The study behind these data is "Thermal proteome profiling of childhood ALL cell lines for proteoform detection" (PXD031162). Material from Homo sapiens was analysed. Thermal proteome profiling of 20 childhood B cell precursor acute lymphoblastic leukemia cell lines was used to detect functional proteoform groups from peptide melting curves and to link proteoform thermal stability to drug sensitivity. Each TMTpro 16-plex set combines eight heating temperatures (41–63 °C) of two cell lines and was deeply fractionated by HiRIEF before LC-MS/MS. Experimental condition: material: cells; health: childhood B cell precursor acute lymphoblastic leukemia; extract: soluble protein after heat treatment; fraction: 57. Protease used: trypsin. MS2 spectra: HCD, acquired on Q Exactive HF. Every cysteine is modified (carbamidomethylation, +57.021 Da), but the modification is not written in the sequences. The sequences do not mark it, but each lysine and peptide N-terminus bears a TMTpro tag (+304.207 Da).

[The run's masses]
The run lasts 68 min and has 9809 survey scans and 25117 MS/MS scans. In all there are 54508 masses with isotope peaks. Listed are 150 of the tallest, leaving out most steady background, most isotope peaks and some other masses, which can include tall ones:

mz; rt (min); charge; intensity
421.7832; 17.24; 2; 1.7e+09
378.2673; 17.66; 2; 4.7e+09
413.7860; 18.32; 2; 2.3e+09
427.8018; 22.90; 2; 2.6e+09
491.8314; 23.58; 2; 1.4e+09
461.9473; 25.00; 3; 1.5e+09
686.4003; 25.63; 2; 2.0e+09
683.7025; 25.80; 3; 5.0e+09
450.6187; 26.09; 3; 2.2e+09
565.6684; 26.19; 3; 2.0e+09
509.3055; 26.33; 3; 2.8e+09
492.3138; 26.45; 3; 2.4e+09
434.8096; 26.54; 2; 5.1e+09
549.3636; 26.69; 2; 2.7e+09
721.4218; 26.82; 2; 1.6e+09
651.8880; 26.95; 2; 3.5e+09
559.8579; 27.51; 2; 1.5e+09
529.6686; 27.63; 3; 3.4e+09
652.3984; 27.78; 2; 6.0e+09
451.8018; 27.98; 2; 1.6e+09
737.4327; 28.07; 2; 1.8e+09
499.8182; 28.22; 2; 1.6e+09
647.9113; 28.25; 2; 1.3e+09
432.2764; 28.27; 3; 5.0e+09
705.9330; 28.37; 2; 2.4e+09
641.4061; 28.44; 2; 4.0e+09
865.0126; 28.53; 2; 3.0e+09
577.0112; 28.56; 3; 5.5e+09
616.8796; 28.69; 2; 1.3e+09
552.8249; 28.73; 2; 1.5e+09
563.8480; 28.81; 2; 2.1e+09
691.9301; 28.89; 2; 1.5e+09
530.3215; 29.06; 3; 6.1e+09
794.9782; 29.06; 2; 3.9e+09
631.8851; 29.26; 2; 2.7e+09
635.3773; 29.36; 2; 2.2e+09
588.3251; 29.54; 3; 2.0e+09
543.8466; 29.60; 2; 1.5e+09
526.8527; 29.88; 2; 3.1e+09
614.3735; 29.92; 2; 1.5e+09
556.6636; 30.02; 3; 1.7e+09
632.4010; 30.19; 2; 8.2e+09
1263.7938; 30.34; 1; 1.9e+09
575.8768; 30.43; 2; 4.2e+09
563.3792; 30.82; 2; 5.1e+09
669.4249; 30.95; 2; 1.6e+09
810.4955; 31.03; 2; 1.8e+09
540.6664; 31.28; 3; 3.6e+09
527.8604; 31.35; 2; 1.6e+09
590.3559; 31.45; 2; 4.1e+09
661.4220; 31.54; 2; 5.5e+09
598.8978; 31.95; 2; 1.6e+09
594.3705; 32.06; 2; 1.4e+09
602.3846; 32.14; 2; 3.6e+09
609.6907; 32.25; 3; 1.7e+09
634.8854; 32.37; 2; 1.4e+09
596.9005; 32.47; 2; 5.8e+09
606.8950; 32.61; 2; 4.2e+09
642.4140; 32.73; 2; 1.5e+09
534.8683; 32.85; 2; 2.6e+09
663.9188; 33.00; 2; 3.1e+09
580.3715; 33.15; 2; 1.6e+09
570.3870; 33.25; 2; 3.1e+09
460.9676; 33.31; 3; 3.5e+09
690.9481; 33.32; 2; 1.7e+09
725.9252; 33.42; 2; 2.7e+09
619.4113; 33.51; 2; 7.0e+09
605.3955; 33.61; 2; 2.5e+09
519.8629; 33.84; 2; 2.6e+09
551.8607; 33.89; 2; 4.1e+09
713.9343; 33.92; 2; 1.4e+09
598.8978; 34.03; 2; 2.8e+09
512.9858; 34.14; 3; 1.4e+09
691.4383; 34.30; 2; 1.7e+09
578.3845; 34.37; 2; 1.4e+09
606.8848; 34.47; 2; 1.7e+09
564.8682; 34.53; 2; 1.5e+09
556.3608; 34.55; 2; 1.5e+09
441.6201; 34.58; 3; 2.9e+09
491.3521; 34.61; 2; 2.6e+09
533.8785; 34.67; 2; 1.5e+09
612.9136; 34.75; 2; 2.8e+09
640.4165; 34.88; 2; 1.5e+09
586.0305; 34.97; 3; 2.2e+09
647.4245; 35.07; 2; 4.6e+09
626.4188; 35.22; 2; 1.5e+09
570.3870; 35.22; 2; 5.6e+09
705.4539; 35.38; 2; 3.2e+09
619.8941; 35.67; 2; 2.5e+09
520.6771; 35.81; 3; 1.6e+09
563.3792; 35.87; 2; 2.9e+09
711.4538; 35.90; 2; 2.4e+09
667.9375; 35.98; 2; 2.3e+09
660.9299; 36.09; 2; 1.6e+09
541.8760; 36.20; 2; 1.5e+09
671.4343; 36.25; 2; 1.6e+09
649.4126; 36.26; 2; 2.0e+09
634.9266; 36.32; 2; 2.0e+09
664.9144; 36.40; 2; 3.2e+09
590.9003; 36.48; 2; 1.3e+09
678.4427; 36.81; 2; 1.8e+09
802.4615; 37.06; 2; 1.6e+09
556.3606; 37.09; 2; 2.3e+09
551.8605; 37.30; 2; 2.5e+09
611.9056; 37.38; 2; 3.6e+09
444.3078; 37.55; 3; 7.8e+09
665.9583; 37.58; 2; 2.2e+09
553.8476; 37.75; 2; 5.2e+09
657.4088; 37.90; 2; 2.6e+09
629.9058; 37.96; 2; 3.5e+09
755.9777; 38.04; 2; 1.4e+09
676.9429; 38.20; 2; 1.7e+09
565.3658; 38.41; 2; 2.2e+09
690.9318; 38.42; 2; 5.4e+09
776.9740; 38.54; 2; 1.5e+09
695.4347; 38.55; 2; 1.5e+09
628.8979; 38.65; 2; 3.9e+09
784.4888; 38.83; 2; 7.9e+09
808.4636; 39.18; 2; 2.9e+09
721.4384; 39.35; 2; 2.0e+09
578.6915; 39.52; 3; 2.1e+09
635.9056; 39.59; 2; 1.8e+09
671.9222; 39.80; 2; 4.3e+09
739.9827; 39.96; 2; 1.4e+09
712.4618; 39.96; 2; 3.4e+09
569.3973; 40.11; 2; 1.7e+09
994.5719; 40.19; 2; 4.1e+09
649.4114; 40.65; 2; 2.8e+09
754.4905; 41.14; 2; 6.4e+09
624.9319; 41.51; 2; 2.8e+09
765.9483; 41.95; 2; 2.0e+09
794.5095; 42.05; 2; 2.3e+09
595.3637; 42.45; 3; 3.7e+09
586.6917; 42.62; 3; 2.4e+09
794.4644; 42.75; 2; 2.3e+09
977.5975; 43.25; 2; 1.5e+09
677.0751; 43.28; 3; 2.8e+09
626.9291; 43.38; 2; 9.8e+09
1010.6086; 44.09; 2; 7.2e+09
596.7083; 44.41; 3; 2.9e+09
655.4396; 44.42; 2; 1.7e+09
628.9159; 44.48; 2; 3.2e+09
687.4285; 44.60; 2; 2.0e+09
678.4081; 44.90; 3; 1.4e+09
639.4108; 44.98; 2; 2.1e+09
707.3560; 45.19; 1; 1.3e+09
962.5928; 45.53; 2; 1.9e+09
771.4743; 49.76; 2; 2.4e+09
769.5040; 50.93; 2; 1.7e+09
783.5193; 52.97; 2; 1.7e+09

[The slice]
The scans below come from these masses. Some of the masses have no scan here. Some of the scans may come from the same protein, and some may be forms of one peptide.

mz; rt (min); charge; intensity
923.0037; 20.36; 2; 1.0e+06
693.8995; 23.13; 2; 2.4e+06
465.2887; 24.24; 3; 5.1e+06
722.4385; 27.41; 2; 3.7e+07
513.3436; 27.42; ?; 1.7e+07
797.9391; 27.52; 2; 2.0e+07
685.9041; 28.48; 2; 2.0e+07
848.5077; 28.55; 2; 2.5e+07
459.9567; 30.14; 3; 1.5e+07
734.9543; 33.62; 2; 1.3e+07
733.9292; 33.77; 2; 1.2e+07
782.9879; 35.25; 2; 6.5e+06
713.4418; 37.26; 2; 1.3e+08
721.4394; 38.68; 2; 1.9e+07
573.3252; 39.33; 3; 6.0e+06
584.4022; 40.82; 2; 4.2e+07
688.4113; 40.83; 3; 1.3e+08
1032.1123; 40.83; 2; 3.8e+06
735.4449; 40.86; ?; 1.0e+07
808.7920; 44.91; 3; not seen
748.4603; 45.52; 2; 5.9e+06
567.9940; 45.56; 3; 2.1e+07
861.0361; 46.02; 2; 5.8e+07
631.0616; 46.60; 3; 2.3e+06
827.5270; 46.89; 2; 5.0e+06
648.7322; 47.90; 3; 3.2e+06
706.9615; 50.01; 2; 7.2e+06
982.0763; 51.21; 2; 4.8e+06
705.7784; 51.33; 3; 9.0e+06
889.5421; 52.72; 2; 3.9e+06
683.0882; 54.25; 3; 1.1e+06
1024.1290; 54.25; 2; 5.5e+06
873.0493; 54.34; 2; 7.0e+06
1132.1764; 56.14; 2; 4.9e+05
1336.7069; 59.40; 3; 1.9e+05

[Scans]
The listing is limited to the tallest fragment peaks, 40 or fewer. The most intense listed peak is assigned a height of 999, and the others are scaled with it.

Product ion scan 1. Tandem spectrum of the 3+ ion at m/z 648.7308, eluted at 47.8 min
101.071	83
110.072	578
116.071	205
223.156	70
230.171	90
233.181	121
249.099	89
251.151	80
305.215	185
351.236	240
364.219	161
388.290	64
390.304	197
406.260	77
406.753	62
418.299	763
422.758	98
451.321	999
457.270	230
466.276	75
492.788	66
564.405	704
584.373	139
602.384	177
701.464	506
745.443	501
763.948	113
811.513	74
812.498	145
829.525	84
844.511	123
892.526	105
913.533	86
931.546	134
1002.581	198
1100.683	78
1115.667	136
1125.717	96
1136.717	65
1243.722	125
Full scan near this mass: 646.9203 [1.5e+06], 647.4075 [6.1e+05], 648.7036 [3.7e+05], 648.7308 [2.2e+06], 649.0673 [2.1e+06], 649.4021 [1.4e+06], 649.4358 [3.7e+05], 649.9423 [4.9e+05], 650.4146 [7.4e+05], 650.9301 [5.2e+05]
Call: LPSE(me)VSALQHLK
Conf.: 90%
Peak assignments: [(101.071, "Imm-Q"), (110.072, "Imm-H"), (223.156, "int(HL-CO)"), (251.151, "int(HL)"), (305.215, "whole tag"), (351.236, "y3 2+"), (390.304, "a1"), (406.753, "y4-NH3 2+"), (418.299, "b1"), (451.321, "y1"), (564.405, "y2"), (584.373, "b3-H2O"), (602.384, "b3"), (701.464, "y3"), (745.443, "b4"), (763.948, "y11 2+"), (811.513, "y4-H2O"), (812.498, "y4-NH3"), (829.525, "y4"), (844.511, "b5"), (913.533, "b6-H2O"), (931.546, "b6"), (1002.581, "b7"), (1100.683, "y7"), (1115.667, "b8"), (1243.722, "b9")]

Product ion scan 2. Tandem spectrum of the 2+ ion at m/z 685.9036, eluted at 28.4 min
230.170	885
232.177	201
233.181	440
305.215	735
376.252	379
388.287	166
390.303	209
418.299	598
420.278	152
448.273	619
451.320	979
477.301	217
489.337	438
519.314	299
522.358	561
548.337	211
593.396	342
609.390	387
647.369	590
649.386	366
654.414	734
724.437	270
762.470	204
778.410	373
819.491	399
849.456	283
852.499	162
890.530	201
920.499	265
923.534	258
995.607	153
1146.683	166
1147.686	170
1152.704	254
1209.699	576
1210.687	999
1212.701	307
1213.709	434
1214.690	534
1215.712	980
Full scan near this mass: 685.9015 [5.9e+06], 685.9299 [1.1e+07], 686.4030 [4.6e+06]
Call: E(me)AQMAAK
Conf.: 90%
Peak assignments: [(305.215, "whole tag"), (420.278, "a1"), (448.273, "b1"), (451.320, "y1"), (519.314, "b2"), (522.358, "y2"), (593.396, "y3"), (647.369, "b3"), (724.437, "y4"), (778.410, "b4"), (849.456, "b5"), (852.499, "y5"), (923.534, "y6")]

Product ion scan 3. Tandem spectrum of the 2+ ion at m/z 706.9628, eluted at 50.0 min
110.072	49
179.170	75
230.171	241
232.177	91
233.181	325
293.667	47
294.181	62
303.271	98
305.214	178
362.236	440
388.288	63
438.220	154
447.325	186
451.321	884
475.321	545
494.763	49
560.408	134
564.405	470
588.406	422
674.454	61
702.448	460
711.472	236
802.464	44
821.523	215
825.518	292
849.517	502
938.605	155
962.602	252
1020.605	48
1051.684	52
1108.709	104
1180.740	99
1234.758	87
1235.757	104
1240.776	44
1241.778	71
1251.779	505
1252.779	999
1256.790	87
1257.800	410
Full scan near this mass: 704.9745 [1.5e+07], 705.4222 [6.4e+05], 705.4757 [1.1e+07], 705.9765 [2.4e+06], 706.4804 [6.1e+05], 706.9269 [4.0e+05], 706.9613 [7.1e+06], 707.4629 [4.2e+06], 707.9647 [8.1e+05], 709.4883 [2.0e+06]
Call: GLINFIK
Conf.: 99%
Peak assignments: [(305.214, "whole tag"), (362.236, "b1"), (447.325, "a2"), (451.321, "y1"), (475.321, "b2"), (560.408, "a3"), (564.405, "y2"), (588.406, "b3"), (674.454, "a4"), (702.448, "b4"), (711.472, "y3"), (821.523, "a5"), (825.518, "y4"), (849.517, "b5"), (938.605, "y5"), (962.602, "b6"), (1051.684, "y6")]

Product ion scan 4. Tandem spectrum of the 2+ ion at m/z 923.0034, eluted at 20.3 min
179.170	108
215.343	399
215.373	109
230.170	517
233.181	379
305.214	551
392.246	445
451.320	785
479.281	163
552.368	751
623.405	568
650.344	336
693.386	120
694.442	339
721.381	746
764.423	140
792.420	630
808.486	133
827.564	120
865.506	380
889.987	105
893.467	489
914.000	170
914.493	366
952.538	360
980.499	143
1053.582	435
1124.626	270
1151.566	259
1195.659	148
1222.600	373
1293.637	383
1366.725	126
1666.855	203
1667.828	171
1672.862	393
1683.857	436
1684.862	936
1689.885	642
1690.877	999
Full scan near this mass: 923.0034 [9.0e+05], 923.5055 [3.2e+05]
Call: SSGNAATSGNAATK
Conf.: 99%
Peak assignments: [(305.214, "whole tag"), (392.246, "b1"), (451.320, "y1"), (479.281, "b2"), (552.368, "y2"), (623.405, "y3"), (650.344, "b4"), (693.386, "a5"), (694.442, "y4"), (721.381, "b5"), (764.423, "a6"), (792.420, "b6"), (808.486, "y5"), (865.506, "y6"), (893.467, "b7"), (914.000, "parent-H2O 2+"), (914.493, "parent-NH3 2+"), (952.538, "y7"), (980.499, "b8"), (1053.582, "y8"), (1124.626, "y9"), (1151.566, "b10"), (1195.659, "y10"), (1222.600, "b11"), (1293.637, "b12"), (1366.725, "y12")]

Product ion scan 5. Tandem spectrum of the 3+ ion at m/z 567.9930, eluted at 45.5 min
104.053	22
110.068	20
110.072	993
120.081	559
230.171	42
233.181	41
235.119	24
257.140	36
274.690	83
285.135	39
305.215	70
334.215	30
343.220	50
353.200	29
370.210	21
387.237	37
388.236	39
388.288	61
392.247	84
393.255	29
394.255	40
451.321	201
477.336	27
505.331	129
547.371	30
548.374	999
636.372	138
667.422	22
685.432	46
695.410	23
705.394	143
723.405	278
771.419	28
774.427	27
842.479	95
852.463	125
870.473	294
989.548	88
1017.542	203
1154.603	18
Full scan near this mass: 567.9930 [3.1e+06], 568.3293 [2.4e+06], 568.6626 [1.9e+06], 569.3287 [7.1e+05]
Call: SIMSFFHPK
Conf.: 99%
Peak assignments: [(104.053, "Imm-M"), (110.072, "Imm-H"), (120.081, "Imm-F"), (235.119, "int(HP)"), (257.140, "int(FH-CO)"), (274.690, "y2 2+"), (285.135, "int(FH)"), (305.215, "whole tag"), (343.220, "y3 2+"), (392.247, "b1"), (451.321, "y1"), (477.336, "a2"), (505.331, "b2"), (548.374, "y2"), (636.372, "b3"), (667.422, "y3-H2O"), (685.432, "y3"), (695.410, "a4"), (705.394, "b4-H2O"), (723.405, "b4"), (842.479, "a5"), (852.463, "b5-H2O"), (870.473, "b5"), (989.548, "a6"), (1017.542, "b6"), (1154.603, "b7")]

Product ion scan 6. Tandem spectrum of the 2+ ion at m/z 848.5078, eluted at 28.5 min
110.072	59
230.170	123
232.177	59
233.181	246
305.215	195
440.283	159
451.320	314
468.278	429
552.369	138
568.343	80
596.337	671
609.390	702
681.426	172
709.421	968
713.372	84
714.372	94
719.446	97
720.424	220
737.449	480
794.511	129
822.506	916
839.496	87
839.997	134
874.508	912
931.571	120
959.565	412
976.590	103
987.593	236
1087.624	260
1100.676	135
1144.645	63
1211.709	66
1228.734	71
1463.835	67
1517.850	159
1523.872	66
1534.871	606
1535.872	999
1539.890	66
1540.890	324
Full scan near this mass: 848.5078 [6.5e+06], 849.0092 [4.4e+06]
Call: YQLIHQGTK
Conf.: 99%
Peak assignments: [(110.072, "Imm-H"), (305.215, "whole tag"), (440.283, "a1"), (451.320, "y1"), (468.278, "b1"), (552.369, "y2"), (568.343, "a2"), (596.337, "b2"), (609.390, "y3"), (681.426, "a3"), (709.421, "b3"), (720.424, "y4-NH3"), (737.449, "y4"), (794.511, "a4"), (822.506, "b4"), (839.496, "parent-H2O 2+"), (839.997, "parent-NH3 2+"), (874.508, "y5"), (931.571, "a5"), (959.565, "b5"), (987.593, "y6"), (1087.624, "b6"), (1100.676, "y7"), (1144.645, "b7"), (1211.709, "y8-NH3"), (1228.734, "y8")]

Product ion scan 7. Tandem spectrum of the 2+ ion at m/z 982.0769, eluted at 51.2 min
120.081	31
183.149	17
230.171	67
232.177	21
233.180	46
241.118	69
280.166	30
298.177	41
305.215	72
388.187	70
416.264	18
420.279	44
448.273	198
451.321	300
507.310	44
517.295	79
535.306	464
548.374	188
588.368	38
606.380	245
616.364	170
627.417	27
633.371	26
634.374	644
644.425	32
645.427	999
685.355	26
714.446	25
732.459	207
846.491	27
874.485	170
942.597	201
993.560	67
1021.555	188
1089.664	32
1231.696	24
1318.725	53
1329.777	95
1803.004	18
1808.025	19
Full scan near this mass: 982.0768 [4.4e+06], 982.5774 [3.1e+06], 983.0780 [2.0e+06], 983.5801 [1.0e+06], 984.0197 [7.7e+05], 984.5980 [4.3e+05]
Call: E(me)SVPE(me)FPLSPPK
Conf.: 90%
Peak assignments: [(120.081, "Imm-F"), (241.118, "int(PE(me))"), (280.166, "int(PLS-H2O)"), (298.177, "int(PLS)"), (305.215, "whole tag"), (388.187, "int(PE(me)F)"), (420.279, "a1"), (448.273, "b1"), (451.321, "y1"), (507.310, "a2"), (517.295, "b2-H2O"), (535.306, "b2"), (548.374, "y2"), (606.380, "a3"), (616.364, "b3-H2O"), (627.417, "y3-H2O"), (634.374, "b3"), (645.427, "y3"), (685.355, "int(PE(me)FPLS)"), (714.446, "y4-H2O"), (732.459, "y4"), (846.491, "a5"), (874.485, "b5"), (942.597, "y6"), (993.560, "a6"), (1021.555, "b6"), (1089.664, "y7"), (1231.696, "b8"), (1318.725, "b9"), (1329.777, "y9")]

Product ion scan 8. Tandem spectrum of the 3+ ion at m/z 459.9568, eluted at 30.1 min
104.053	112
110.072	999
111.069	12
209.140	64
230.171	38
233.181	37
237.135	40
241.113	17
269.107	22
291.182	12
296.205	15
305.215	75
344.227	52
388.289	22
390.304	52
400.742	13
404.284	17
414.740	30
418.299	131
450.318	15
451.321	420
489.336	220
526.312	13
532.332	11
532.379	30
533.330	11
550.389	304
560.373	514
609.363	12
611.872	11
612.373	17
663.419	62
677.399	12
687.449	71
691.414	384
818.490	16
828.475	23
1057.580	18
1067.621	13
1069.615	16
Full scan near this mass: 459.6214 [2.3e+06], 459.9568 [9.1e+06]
Call: IAAMHVK
Conf.: 99%
Peak assignments: [(104.053, "Imm-M"), (110.072, "Imm-H"), (209.140, "int(HV-CO)"), (237.135, "int(HV)"), (241.113, "int(MH-CO)"), (269.107, "int(MH)"), (305.215, "whole tag"), (344.227, "y3 2+"), (390.304, "a1"), (414.740, "b5 2+"), (418.299, "b1"), (451.321, "y1"), (489.336, "b2"), (532.379, "a3"), (550.389, "y2"), (560.373, "b3"), (663.419, "a4"), (687.449, "y3"), (691.414, "b4"), (818.490, "y4"), (828.475, "b5")]

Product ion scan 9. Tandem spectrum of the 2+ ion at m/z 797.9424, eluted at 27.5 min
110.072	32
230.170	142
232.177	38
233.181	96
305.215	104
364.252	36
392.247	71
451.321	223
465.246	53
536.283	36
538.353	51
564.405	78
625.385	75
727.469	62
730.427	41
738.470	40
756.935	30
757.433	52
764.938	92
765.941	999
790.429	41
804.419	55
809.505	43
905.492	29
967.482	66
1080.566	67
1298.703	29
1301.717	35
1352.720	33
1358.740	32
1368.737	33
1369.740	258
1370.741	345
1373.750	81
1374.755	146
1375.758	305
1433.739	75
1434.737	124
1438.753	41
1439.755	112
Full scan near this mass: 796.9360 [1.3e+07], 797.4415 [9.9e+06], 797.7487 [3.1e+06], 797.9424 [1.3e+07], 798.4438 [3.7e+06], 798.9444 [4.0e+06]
Call: SM(ox)NSQYLK
Conf.: 90%
Peak assignments: [(305.215, "whole tag"), (364.252, "a1"), (392.247, "b1"), (451.321, "y1"), (564.405, "y2"), (727.469, "y3"), (765.941, "parent-CH4SO 2+"), (804.419, "b5-CH4SO"), (967.482, "b6-CH4SO"), (1080.566, "b7-CH4SO")]

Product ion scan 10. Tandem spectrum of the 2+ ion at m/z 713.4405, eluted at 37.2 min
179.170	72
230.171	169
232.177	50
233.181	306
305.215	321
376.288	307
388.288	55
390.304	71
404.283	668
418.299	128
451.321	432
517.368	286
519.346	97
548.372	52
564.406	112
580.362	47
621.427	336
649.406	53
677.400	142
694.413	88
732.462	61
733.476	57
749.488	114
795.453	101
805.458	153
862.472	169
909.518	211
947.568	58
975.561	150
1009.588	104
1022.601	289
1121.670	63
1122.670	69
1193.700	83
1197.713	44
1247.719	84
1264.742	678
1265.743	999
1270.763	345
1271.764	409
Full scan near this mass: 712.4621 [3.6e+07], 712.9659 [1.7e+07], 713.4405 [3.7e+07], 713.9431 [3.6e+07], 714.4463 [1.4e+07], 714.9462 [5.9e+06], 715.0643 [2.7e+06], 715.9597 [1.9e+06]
Call: VLCQGLK
Conf.: 99%
Peak assignments: [(305.215, "whole tag"), (376.288, "a1"), (404.283, "b1"), (451.321, "y1"), (517.368, "b2"), (564.406, "y2"), (621.427, "y3"), (649.406, "a3"), (677.400, "b3"), (732.462, "y4-NH3"), (749.488, "y4"), (805.458, "b4"), (862.472, "b5"), (909.518, "y5"), (947.568, "a6"), (975.561, "b6"), (1022.601, "y6")]

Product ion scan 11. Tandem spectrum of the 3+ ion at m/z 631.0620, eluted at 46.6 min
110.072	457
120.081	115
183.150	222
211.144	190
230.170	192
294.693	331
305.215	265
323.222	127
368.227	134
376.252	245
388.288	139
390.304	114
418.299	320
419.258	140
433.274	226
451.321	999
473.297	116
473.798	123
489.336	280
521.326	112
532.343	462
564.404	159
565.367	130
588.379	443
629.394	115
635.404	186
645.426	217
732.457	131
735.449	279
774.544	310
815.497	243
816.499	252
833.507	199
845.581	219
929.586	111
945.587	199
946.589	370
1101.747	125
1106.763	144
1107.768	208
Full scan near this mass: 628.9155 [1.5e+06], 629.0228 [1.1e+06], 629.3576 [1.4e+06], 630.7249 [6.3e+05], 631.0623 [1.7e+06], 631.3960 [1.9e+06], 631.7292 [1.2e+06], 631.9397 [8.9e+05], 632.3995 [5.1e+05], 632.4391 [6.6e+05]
Call: QVISTLPIFHK
Conf.: 99%
Peak assignments: [(110.072, "Imm-H"), (120.081, "Imm-F"), (183.150, "int(LP-CO)"), (211.144, "int(LP)"), (294.693, "y2 2+"), (305.215, "whole tag"), (368.227, "y3 2+"), (433.274, "b1"), (451.321, "y1"), (473.297, "y5 2+"), (473.798, "y5 2+ M+1"), (521.326, "y6-NH3 2+"), (532.343, "b2"), (588.379, "y2"), (645.426, "b3"), (732.457, "b4"), (735.449, "y3"), (815.497, "b5-H2O"), (816.499, "b5-H2O M+1"), (833.507, "b5"), (945.587, "y5"), (946.589, "b6")]

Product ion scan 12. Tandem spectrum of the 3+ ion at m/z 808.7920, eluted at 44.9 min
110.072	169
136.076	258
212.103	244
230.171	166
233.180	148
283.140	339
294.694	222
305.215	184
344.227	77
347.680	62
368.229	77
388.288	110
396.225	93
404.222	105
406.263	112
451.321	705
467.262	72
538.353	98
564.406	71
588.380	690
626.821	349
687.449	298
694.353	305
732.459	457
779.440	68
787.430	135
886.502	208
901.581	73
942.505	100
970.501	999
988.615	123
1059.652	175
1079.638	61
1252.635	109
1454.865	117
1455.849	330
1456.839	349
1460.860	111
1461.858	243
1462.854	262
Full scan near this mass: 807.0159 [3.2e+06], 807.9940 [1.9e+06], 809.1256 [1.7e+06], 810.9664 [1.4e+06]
Call: TCQLYPNAIASTLVHK
Conf.: 99%
Peak assignments: [(110.072, "Imm-H"), (136.076, "Imm-Y"), (212.103, "int(PN)"), (283.140, "int(PNA)"), (294.694, "y2 2+"), (305.215, "whole tag"), (344.227, "y3 2+"), (396.225, "int(PNAI)"), (406.263, "b1"), (451.321, "y1"), (467.262, "int(PNAIA)"), (588.380, "y2"), (687.449, "y3"), (694.353, "b3"), (901.581, "y5"), (942.505, "a5"), (970.501, "b5"), (988.615, "y6"), (1059.652, "y7"), (1252.635, "b8"), (1454.865, "y11")]

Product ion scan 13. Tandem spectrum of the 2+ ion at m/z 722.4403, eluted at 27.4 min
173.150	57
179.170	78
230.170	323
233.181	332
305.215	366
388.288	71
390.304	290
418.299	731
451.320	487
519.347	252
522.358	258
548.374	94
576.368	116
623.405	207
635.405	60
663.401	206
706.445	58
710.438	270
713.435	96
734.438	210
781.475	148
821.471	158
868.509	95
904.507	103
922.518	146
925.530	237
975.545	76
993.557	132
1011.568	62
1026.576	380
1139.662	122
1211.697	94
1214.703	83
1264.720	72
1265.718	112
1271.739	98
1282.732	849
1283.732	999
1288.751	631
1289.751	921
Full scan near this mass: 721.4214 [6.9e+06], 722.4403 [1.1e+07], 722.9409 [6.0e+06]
Call: LTGSASTAK
Conf.: 99%
Peak assignments: [(305.215, "whole tag"), (390.304, "a1"), (418.299, "b1"), (451.320, "y1"), (519.347, "b2"), (522.358, "y2"), (548.374, "a3"), (576.368, "b3"), (623.405, "y3"), (635.405, "a4"), (663.401, "b4"), (706.445, "a5"), (710.438, "y4"), (713.435, "parent-H2O 2+"), (734.438, "b5"), (781.475, "y5"), (821.471, "b6"), (868.509, "y6"), (904.507, "b7-H2O"), (922.518, "b7"), (925.530, "y7"), (975.545, "b8-H2O"), (993.557, "b8"), (1026.576, "y8")]

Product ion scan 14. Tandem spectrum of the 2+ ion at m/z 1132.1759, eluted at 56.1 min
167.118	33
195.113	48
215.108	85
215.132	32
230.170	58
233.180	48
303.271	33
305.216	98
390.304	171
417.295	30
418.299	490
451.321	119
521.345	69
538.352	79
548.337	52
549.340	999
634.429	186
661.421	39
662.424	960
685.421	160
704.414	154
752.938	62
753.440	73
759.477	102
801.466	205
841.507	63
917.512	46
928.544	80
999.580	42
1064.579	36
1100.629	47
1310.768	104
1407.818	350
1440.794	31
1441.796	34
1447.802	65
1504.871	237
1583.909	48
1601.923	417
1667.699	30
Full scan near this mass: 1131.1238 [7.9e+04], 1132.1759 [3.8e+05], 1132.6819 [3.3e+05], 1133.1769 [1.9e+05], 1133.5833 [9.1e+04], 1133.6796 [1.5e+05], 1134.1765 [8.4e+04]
Call: LMLPPPPLTASGVFSK
Conf.: 99%
Peak assignments: [(167.118, "int(PP-CO)"), (195.113, "int(PP)"), (305.216, "whole tag"), (390.304, "a1"), (418.299, "b1"), (451.321, "y1"), (521.345, "a2"), (538.352, "y2"), (549.340, "b2"), (634.429, "a3"), (662.424, "b3"), (685.421, "y3"), (704.414, "y11 2+"), (752.938, "y12 2+"), (753.440, "y12 2+ M+1"), (759.477, "b4"), (801.466, "y13 2+"), (841.507, "y5"), (928.544, "y6"), (999.580, "y7"), (1100.629, "y8"), (1310.768, "y10"), (1407.818, "y11"), (1504.871, "y12"), (1583.909, "y13-H2O"), (1601.923, "y13")]

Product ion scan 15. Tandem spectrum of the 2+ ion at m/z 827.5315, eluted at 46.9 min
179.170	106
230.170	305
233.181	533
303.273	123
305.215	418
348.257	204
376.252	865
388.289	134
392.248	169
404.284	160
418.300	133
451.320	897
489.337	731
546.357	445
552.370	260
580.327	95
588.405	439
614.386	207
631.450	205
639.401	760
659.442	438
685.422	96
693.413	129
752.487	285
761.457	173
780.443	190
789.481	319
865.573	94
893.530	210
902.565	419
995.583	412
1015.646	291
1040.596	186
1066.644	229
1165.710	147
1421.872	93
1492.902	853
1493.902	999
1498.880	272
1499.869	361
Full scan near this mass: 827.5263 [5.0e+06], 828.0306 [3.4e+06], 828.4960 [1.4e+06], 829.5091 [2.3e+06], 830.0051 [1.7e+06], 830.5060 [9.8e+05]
Call: ALVSNLISTK
Conf.: 90%
Peak assignments: [(305.215, "whole tag"), (348.257, "a1"), (376.252, "b1"), (451.320, "y1"), (489.337, "b2"), (552.370, "y2"), (588.405, "b3"), (639.401, "y3"), (752.487, "y4"), (789.481, "b5"), (865.573, "y5"), (902.565, "b6"), (1015.646, "b7"), (1066.644, "y7"), (1165.710, "y8")]
Likely also present: STSLSLFYK/2 at m/z 827.49, with b3 580.327, y2 614.386, b4 693.413, y3 761.457, b5 780.443, b6 893.530, b7 1040.596

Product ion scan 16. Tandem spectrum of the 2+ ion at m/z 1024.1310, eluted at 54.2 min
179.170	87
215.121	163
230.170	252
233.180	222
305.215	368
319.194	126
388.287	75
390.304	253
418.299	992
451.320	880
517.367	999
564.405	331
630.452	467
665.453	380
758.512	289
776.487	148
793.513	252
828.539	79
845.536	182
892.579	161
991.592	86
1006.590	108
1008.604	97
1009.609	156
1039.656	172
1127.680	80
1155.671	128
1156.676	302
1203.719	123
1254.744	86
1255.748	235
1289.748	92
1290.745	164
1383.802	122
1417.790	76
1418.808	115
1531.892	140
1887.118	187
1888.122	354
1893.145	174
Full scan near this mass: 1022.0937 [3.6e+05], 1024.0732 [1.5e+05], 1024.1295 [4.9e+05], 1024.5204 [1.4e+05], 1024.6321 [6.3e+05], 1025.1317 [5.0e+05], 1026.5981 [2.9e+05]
Call: LVIQSYFVQTLK
Conf.: 99%
Peak assignments: [(305.215, "whole tag"), (390.304, "a1"), (418.299, "b1"), (451.320, "y1"), (517.367, "b2"), (564.405, "y2"), (630.452, "b3"), (665.453, "y3"), (758.512, "b4"), (776.487, "y4-NH3"), (793.513, "y4"), (845.536, "b5"), (892.579, "y5"), (1008.604, "b6"), (1039.656, "y6"), (1127.680, "a7"), (1155.671, "b7"), (1254.744, "b8"), (1289.748, "y8")]

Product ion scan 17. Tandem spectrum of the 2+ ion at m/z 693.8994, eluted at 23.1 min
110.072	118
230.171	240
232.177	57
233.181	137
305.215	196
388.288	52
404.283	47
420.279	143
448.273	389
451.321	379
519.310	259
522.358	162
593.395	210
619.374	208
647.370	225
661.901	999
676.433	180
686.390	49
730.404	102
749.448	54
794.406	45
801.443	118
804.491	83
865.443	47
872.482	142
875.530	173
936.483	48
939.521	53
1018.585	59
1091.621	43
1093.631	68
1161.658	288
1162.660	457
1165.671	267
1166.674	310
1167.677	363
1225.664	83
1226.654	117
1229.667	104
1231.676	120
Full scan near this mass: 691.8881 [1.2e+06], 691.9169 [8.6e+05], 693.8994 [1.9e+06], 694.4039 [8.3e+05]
Compared with scan 2, the neutral mass is about 15.99 Da heavier. Shared peaks include that scan's b1, b2, b3, y1, y2 and y3. Shifted by that mass: that scan's b4 to 794.406, b5 to 865.443, y6 to 939.521.
Call: E(me)AQM(ox)AAK
Conf.: 90%
Peak assignments: [(305.215, "whole tag"), (420.279, "a1"), (448.273, "b1"), (451.321, "y1"), (519.310, "b2"), (522.358, "y2"), (593.395, "y3"), (619.374, "a3"), (647.370, "b3"), (661.901, "parent-CH4SO 2+"), (676.433, "y4-CH4SO"), (730.404, "b4-CH4SO"), (794.406, "b4"), (801.443, "b5-CH4SO"), (804.491, "y5-CH4SO"), (865.443, "b5"), (872.482, "b6-CH4SO"), (875.530, "y6-CH4SO"), (936.483, "b6"), (939.521, "y6")]

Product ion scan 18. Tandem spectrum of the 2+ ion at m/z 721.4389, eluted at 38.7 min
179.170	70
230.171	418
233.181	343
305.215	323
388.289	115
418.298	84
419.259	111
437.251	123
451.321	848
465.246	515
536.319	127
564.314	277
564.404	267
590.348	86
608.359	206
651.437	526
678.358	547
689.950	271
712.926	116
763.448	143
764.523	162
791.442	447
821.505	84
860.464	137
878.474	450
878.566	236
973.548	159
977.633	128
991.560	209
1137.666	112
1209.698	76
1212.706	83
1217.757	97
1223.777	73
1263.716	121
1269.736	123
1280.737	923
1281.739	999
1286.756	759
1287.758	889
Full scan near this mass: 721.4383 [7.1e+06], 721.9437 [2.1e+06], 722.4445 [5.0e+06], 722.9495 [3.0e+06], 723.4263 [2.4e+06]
Call: CVNLSIK
Conf.: 99%
Peak assignments: [(305.215, "whole tag"), (437.251, "a1"), (451.321, "y1"), (465.246, "b1"), (536.319, "a2"), (564.314, "b2"), (564.404, "y2"), (651.437, "y3"), (678.358, "b3"), (712.926, "parent-NH3 2+"), (763.448, "a4"), (764.523, "y4"), (791.442, "b4"), (860.464, "b5-H2O"), (878.474, "b5"), (878.566, "y5"), (973.548, "b6-H2O"), (977.633, "y6"), (991.560, "b6")]

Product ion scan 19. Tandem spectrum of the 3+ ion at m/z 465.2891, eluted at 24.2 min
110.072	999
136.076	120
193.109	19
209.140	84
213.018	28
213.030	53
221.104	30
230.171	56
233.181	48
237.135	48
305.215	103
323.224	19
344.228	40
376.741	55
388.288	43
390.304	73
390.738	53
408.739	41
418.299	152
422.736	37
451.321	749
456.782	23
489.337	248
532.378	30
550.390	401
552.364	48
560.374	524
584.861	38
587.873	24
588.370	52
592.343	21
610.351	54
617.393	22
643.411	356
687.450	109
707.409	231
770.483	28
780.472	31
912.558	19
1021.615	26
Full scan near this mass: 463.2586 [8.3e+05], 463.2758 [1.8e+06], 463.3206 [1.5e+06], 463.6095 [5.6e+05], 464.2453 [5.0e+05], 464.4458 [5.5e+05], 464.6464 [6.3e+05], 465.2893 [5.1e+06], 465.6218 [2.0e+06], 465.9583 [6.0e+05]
Compared with scan 8, this peptide measures about 16.00 Da heavier. Recurring here: that scan's b1, b2, b3, y1, y2, y3 and y3 2+. Shifted by that mass, divided by the ion's charge: scan 8's b4 to 707.409, b5 2+ to 422.736.
Call: IAAM(ox)HVK
Conf.: 99%
Peak assignments: [(110.072, "Imm-H"), (209.140, "int(HV-CO)"), (237.135, "int(HV)"), (305.215, "whole tag"), (344.228, "y3 2+"), (390.304, "a1"), (418.299, "b1"), (422.736, "b5 2+"), (451.321, "y1"), (489.337, "b2"), (532.378, "a3"), (550.390, "y2"), (560.374, "b3"), (643.411, "b4-CH4SO"), (687.450, "y3"), (707.409, "b4"), (770.483, "y4-CH4SO"), (780.472, "b5-CH4SO"), (912.558, "y6-CH4SO")]

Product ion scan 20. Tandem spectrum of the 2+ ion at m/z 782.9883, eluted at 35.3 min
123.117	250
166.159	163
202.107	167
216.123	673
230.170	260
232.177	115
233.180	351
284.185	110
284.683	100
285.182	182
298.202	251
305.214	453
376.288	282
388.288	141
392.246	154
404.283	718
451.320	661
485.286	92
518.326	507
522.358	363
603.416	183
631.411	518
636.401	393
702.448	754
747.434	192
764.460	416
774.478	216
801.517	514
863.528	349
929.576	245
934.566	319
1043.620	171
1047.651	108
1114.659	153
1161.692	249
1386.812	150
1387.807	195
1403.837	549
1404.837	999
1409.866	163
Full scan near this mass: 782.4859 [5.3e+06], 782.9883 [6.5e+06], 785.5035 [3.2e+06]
Call: VNLAVQNAK
Conf.: 99%
Peak assignments: [(305.214, "whole tag"), (376.288, "a1"), (404.283, "b1"), (451.320, "y1"), (518.326, "b2"), (522.358, "y2"), (603.416, "a3"), (631.411, "b3"), (636.401, "y3"), (702.448, "b4"), (747.434, "y4-NH3"), (764.460, "y4"), (774.478, "parent-NH3 2+"), (801.517, "b5"), (863.528, "y5"), (929.576, "b6"), (934.566, "y6"), (1043.620, "b7"), (1047.651, "y7"), (1114.659, "b8"), (1161.692, "y8")]

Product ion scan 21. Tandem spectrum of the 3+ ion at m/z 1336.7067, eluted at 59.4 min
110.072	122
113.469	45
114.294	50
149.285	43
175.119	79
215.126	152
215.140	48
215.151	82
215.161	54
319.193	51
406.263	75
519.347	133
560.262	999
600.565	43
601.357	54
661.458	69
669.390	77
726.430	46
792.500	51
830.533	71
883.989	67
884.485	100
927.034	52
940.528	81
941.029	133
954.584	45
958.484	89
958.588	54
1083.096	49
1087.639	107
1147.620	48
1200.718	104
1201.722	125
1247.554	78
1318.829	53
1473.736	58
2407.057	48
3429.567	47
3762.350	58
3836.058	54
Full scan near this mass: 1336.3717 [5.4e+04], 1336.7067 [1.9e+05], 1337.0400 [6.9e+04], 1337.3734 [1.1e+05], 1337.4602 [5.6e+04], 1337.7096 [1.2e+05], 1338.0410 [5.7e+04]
Call: TLPTLQELHLSDNLLGDAGLQLLCEGLLDPQCR selected as M+1
Conf.: 90%
Peak assignments: [(110.072, "Imm-H"), (175.119, "y1"), (215.140, "int(TL)"), (406.263, "b1"), (519.347, "b2"), (560.262, "y4"), (669.390, "b9 2+"), (830.533, "b5"), (883.989, "b13 2+"), (884.485, "b13 2+ M+1"), (940.528, "b14 2+"), (941.029, "b14 2+ M+1"), (958.484, "y8"), (958.588, "b6"), (1083.096, "b17 2+"), (1087.639, "b7"), (1200.718, "b8"), (1201.722, "b8 M+1"), (1247.554, "y10")]

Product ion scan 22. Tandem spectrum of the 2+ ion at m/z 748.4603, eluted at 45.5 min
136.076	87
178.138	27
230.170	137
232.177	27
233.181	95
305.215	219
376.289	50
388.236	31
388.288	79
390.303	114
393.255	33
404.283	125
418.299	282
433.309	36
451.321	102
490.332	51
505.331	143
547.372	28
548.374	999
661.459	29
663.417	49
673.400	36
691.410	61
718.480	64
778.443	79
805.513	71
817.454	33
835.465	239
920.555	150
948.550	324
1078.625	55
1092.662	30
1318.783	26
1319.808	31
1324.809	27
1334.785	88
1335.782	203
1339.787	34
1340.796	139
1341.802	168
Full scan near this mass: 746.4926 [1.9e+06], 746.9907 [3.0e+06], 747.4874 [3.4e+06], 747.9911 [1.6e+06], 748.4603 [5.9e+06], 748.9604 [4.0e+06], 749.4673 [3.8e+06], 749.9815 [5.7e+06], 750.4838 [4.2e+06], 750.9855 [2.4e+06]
Call: LSWSGIPK
Conf.: 90%
Peak assignments: [(305.215, "whole tag"), (390.303, "a1"), (418.299, "b1"), (433.309, "y1-H2O"), (451.321, "y1"), (505.331, "b2"), (548.374, "y2"), (661.459, "y3"), (663.417, "a3"), (673.400, "b3-H2O"), (691.410, "b3"), (718.480, "y4"), (778.443, "b4"), (805.513, "y5"), (817.454, "b5-H2O"), (835.465, "b5"), (920.555, "a6"), (948.550, "b6"), (1078.625, "y7")]

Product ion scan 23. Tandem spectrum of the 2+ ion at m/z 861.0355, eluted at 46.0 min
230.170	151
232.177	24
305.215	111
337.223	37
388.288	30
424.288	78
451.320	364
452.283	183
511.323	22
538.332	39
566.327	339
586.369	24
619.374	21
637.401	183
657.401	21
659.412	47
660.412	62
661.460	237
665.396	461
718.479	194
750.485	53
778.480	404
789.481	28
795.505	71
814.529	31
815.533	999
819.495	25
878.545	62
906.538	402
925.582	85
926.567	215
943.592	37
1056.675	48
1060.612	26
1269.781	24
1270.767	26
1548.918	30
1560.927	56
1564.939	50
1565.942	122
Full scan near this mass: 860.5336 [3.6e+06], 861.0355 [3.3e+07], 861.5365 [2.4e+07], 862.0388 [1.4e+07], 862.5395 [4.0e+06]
Call: FNVIQPGPIK
Conf.: 99%
Peak assignments: [(305.215, "whole tag"), (424.288, "a1"), (451.320, "y1"), (452.283, "b1"), (538.332, "a2"), (566.327, "b2"), (637.401, "a3"), (661.460, "y3"), (665.396, "b3"), (718.479, "y4"), (750.485, "a4"), (778.480, "b4"), (815.533, "y5"), (878.545, "a5"), (906.538, "b5"), (926.567, "y6-NH3"), (943.592, "y6"), (1056.675, "y7"), (1060.612, "b7"), (1269.781, "y9")]

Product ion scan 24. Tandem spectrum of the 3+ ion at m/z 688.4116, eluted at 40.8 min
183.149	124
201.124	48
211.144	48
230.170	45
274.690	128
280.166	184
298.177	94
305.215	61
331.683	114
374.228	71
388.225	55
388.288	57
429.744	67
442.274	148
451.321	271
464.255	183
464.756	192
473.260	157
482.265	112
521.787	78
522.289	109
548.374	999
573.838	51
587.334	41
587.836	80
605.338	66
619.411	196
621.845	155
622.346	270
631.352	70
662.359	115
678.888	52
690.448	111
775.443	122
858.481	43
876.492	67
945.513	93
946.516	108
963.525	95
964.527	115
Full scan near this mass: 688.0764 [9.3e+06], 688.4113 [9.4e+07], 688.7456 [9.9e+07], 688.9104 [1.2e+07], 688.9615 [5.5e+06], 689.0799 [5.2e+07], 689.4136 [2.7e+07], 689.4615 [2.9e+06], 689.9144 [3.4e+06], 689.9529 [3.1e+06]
Call: HYGITSPISLAAPK
Conf.: 99%
Peak assignments: [(183.149, "int(PI-CO)"), (201.124, "int(IS)"), (211.144, "int(PI)"), (274.690, "y2 2+"), (280.166, "int(SPI-H2O)"), (298.177, "int(SPI)"), (305.215, "whole tag"), (331.683, "b3 2+"), (388.225, "b4 2+"), (429.744, "b5-H2O 2+"), (442.274, "b1"), (451.321, "y1"), (473.260, "b6-H2O 2+"), (482.265, "b6 2+"), (521.787, "b7-H2O 2+"), (548.374, "y2"), (587.334, "b8 2+"), (605.338, "b2"), (619.411, "y3"), (621.845, "b9-H2O 2+"), (662.359, "b3"), (690.448, "y4"), (775.443, "b4"), (858.481, "b5-H2O"), (876.492, "b5"), (945.513, "b6-H2O"), (946.516, "b6-H2O M+1"), (963.525, "b6"), (964.527, "b6 M+1")]

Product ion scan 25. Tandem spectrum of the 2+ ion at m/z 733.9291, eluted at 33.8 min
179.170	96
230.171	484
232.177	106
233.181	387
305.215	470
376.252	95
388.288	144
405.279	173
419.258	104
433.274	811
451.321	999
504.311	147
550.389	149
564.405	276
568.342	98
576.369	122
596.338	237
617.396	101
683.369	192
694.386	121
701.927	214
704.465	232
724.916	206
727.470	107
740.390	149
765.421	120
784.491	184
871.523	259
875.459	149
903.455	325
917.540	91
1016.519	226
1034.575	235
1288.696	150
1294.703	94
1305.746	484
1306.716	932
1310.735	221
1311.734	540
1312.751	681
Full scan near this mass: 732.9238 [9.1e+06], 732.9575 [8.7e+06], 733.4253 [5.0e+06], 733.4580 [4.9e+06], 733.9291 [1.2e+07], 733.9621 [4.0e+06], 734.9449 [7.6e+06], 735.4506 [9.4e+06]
Call: QYSGYLK
Conf.: 99%
Peak assignments: [(305.215, "whole tag"), (405.279, "a1"), (433.274, "b1"), (451.321, "y1"), (564.405, "y2"), (568.342, "a2"), (596.338, "b2"), (683.369, "b3"), (727.470, "y3"), (740.390, "b4"), (784.491, "y4"), (871.523, "y5"), (875.459, "a5"), (903.455, "b5")]

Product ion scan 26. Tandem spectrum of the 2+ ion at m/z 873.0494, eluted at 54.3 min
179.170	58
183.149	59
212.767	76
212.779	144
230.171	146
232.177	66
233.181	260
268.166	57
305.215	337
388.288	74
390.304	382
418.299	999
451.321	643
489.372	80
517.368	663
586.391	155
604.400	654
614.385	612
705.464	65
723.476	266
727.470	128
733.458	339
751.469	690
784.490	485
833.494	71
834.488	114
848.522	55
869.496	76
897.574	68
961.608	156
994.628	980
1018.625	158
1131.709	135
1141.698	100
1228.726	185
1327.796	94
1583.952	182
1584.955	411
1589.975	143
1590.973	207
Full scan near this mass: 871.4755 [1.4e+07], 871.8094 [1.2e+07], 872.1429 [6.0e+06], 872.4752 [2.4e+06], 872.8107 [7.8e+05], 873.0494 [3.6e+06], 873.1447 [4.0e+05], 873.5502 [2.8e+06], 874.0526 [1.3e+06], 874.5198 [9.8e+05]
Call: LVSFPIGIYK
Conf.: 99%
Peak assignments: [(268.166, "int(PIG)"), (305.215, "whole tag"), (390.304, "a1"), (418.299, "b1"), (451.321, "y1"), (489.372, "a2"), (517.368, "b2"), (586.391, "b3-H2O"), (604.400, "b3"), (614.385, "y2"), (723.476, "a4"), (727.470, "y3"), (733.458, "b4-H2O"), (751.469, "b4"), (784.490, "y4"), (848.522, "b5"), (897.574, "y5"), (961.608, "b6"), (994.628, "y6"), (1018.625, "b7"), (1131.709, "b8"), (1141.698, "y7"), (1228.726, "y8"), (1327.796, "y9")]

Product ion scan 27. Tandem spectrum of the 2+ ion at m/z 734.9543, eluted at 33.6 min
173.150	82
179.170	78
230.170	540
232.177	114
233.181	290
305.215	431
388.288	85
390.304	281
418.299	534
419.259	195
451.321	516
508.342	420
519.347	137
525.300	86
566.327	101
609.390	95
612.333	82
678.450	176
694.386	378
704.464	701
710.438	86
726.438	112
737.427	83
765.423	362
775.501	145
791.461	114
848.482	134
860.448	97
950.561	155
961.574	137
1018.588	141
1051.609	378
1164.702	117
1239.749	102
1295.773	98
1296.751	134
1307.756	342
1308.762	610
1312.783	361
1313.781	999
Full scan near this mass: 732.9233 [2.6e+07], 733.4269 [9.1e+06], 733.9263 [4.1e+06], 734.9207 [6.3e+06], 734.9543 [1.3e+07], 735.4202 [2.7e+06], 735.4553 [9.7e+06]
Call: ITGGGTGLGK
Conf.: 99%
Peak assignments: [(305.215, "whole tag"), (390.304, "a1"), (418.299, "b1"), (451.321, "y1"), (508.342, "y2"), (519.347, "b2"), (678.450, "y4"), (726.438, "parent-NH3 2+"), (791.461, "b6"), (848.482, "b7"), (950.561, "y8"), (961.574, "b8"), (1018.588, "b9"), (1051.609, "y9")]

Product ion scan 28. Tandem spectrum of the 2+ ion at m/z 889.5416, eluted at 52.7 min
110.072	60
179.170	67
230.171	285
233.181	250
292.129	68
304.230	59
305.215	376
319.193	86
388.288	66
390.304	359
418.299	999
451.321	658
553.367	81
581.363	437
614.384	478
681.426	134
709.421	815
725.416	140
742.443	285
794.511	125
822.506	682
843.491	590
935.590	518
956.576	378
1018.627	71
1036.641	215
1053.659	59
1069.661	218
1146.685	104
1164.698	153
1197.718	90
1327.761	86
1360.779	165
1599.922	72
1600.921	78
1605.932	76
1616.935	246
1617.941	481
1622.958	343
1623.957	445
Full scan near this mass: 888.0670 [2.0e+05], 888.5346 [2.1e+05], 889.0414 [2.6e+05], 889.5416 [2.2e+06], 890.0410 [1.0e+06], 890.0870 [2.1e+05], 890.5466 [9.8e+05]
Call: LYQLLTQYK
Conf.: 99%
Peak assignments: [(292.129, "int(YQ)"), (305.215, "whole tag"), (390.304, "a1"), (418.299, "b1"), (451.321, "y1"), (553.367, "a2"), (581.363, "b2"), (614.384, "y2"), (681.426, "a3"), (709.421, "b3"), (725.416, "y3-NH3"), (742.443, "y3"), (794.511, "a4"), (822.506, "b4"), (843.491, "y4"), (935.590, "b5"), (956.576, "y5"), (1018.627, "b6-H2O"), (1036.641, "b6"), (1069.661, "y6"), (1146.685, "b7-H2O"), (1164.698, "b7"), (1197.718, "y7"), (1327.761, "b8"), (1360.779, "y8")]

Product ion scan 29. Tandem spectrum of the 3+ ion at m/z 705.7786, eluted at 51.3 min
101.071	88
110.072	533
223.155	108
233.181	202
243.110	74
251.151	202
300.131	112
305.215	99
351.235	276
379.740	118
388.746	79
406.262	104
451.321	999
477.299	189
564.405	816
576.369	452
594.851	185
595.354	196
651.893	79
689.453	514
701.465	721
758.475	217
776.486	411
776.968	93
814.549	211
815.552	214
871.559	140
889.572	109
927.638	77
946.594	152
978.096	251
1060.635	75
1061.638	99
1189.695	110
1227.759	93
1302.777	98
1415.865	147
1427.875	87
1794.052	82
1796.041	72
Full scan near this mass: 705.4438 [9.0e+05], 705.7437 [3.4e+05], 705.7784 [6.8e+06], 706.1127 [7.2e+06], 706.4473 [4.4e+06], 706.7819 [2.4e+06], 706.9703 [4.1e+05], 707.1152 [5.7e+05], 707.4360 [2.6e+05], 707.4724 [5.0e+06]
Call: TAVISIGNQLLHLK
Conf.: 99%
Peak assignments: [(101.071, "Imm-Q"), (110.072, "Imm-H"), (223.155, "int(LH-CO)"), (243.110, "int(NQ)"), (251.151, "int(LH)"), (300.131, "int(GNQ)"), (305.215, "whole tag"), (351.235, "y3 2+"), (406.262, "b1"), (451.321, "y1"), (477.299, "b2"), (564.405, "y2"), (576.369, "b3"), (689.453, "b4"), (701.465, "y3"), (758.475, "b5-H2O"), (776.486, "b5"), (814.549, "y4"), (815.552, "y4 M+1"), (871.559, "b6-H2O"), (889.572, "b6"), (927.638, "y5"), (946.594, "b7"), (1060.635, "b8"), (1061.638, "b8 M+1")]

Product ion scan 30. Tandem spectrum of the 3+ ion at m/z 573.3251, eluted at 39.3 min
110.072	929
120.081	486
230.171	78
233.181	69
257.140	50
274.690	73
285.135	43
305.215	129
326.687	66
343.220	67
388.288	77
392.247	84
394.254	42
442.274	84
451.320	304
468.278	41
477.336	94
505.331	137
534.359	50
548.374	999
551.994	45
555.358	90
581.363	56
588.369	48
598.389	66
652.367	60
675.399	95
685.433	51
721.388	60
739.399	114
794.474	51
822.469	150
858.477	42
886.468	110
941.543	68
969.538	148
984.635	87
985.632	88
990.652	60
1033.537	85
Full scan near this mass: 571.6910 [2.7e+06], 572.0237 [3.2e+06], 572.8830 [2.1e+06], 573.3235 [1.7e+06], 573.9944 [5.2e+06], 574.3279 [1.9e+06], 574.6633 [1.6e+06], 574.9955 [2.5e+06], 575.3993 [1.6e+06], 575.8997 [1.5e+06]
Against scan 5, this peptide measures about 16.00 Da heavier. The peaks in common include that scan's b1, b2, y1, y2, y2 2+, y3 and y3 2+. Moved by the same mass: that scan's b3 to 652.367, b4 to 739.399, b5 to 886.468, b6 to 1033.537.
Call: SIM(ox)SFFHPK
Conf.: 99%
Peak assignments: [(110.072, "Imm-H"), (120.081, "Imm-F"), (257.140, "int(FH-CO)"), (274.690, "y2 2+"), (285.135, "int(FH)"), (305.215, "whole tag"), (343.220, "y3 2+"), (392.247, "b1"), (451.320, "y1"), (477.336, "a2"), (505.331, "b2"), (548.374, "y2"), (551.994, "parent-CH4SO 3+"), (588.369, "b3-CH4SO"), (652.367, "b3"), (675.399, "b4-CH4SO"), (685.433, "y3"), (721.388, "b4-H2O"), (739.399, "b4"), (822.469, "b5-CH4SO"), (858.477, "a5"), (886.468, "b5"), (969.538, "b6-CH4SO"), (1033.537, "b6")]

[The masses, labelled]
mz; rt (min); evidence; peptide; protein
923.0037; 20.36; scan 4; SSGNAATSGNAATK; PAPOLA
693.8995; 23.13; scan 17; E(me)AQM(ox)AAK; STMN1
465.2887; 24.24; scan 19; IAAM(ox)HVK; PAPOLA
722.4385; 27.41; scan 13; LTGSASTAK; LIG1
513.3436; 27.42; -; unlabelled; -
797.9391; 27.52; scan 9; SM(ox)NSQYLK; CTSA
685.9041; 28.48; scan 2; E(me)AQMAAK; STMN1
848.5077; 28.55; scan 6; YQLIHQGTK; GPI
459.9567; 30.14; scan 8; IAAMHVK; PAPOLA
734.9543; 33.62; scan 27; ITGGGTGLGK; DECR1
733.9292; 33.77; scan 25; QYSGYLK; CTSA
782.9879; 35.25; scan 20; VNLAVQNAK; ALDH9A1
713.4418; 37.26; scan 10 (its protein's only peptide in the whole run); VLCQGLK; RNH1 (rests on one peptide)
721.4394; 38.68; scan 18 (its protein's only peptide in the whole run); CVNLSIK; GSDMD (rests on one peptide)
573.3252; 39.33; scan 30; SIM(ox)SFFHPK; LIG1
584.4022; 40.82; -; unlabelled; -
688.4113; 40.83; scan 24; HYGITSPISLAAPK; PAPOLA
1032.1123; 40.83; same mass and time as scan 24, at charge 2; HYGITSPISLAAPK; PAPOLA
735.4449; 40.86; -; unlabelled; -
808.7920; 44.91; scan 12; TCQLYPNAIASTLVHK; PAPOLA
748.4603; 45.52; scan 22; LSWSGIPK; -
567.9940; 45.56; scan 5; SIMSFFHPK; LIG1
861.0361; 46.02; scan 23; FNVIQPGPIK; DECR1
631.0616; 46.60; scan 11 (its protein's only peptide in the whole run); QVISTLPIFHK; INPP5B (rests on one peptide)
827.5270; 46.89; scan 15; ALVSNLISTK; SYNE2
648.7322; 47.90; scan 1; LPSE(me)VSALQHLK; LRRC20
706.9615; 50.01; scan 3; GLINFIK; GPI
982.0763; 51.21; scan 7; E(me)SVPE(me)FPLSPPK; STMN1
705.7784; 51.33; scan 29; TAVISIGNQLLHLK; SYNE2
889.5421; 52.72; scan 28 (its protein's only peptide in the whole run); LYQLLTQYK; RMDN1 (rests on one peptide)
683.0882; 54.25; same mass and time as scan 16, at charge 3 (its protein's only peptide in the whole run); LVIQSYFVQTLK; IFT25 (rests on one peptide)
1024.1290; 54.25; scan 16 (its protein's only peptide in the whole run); LVIQSYFVQTLK; IFT25 (rests on one peptide)
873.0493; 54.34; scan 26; LVSFPIGIYK; LRRC20
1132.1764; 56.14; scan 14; LMLPPPPLTASGVFSK; LIG1
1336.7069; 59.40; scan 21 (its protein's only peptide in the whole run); TLPTLQELHLSDNLLGDAGLQLLCEGLLDPQCR selected as M+1; RNH1 (rests on one peptide)

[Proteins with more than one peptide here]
- Scans 1 and 26: 2 peptides of Leucine-rich repeat-containing protein 20 (LRRC20, Q8TCA0). These scans cover residues 34-43 and 89-100 of its 184 residues.
- Scans 2, 7 and 17: 2 peptides of Stathmin (STMN1, P16949). These scans cover residues 30-41 and 113-119 of its 149 residues.
- Scans 3 and 6: 2 peptides of Glucose-6-phosphate isomerase (GPI, P06744). These scans cover residues 392-400 and 544-550 of its 558 residues.
- Scans 4, 8, 12, 19 and 24: 4 peptides of Poly(A) polymerase alpha (PAPOLA, P51003). These scans cover residues 19-32, 256-271, 483-489 and 628-641 of its 745 residues.
- Scans 5, 13, 14 and 30: 3 peptides of DNA ligase 1 (LIG1, P18858). These scans cover residues 4-12, 392-407 and 414-422 of its 919 residues.
- Scans 9 and 25: 2 peptides of Lysosomal protective protein (CTSA, P10619). These scans cover residues 49-55 and 376-383 of its 480 residues.
- Scans 10 and 21: 2 peptides of Ribonuclease inhibitor (RNH1, P13489). These scans cover residues 111-143 and 189-195 of its 461 residues.
- Scans 15 and 29: 2 peptides of Nesprin-2 (SYNE2, Q8WXH0). These scans cover residues 3405-3414 and 5006-5019 of its 6885 residues.
- Scans 23 and 27: 2 peptides of 2,4-dienoyl-CoA reductase [(3E)-enoyl-CoA-producing], mitochondrial (DECR1, Q16698). These scans cover residues 64-73 and 235-244 of its 335 residues.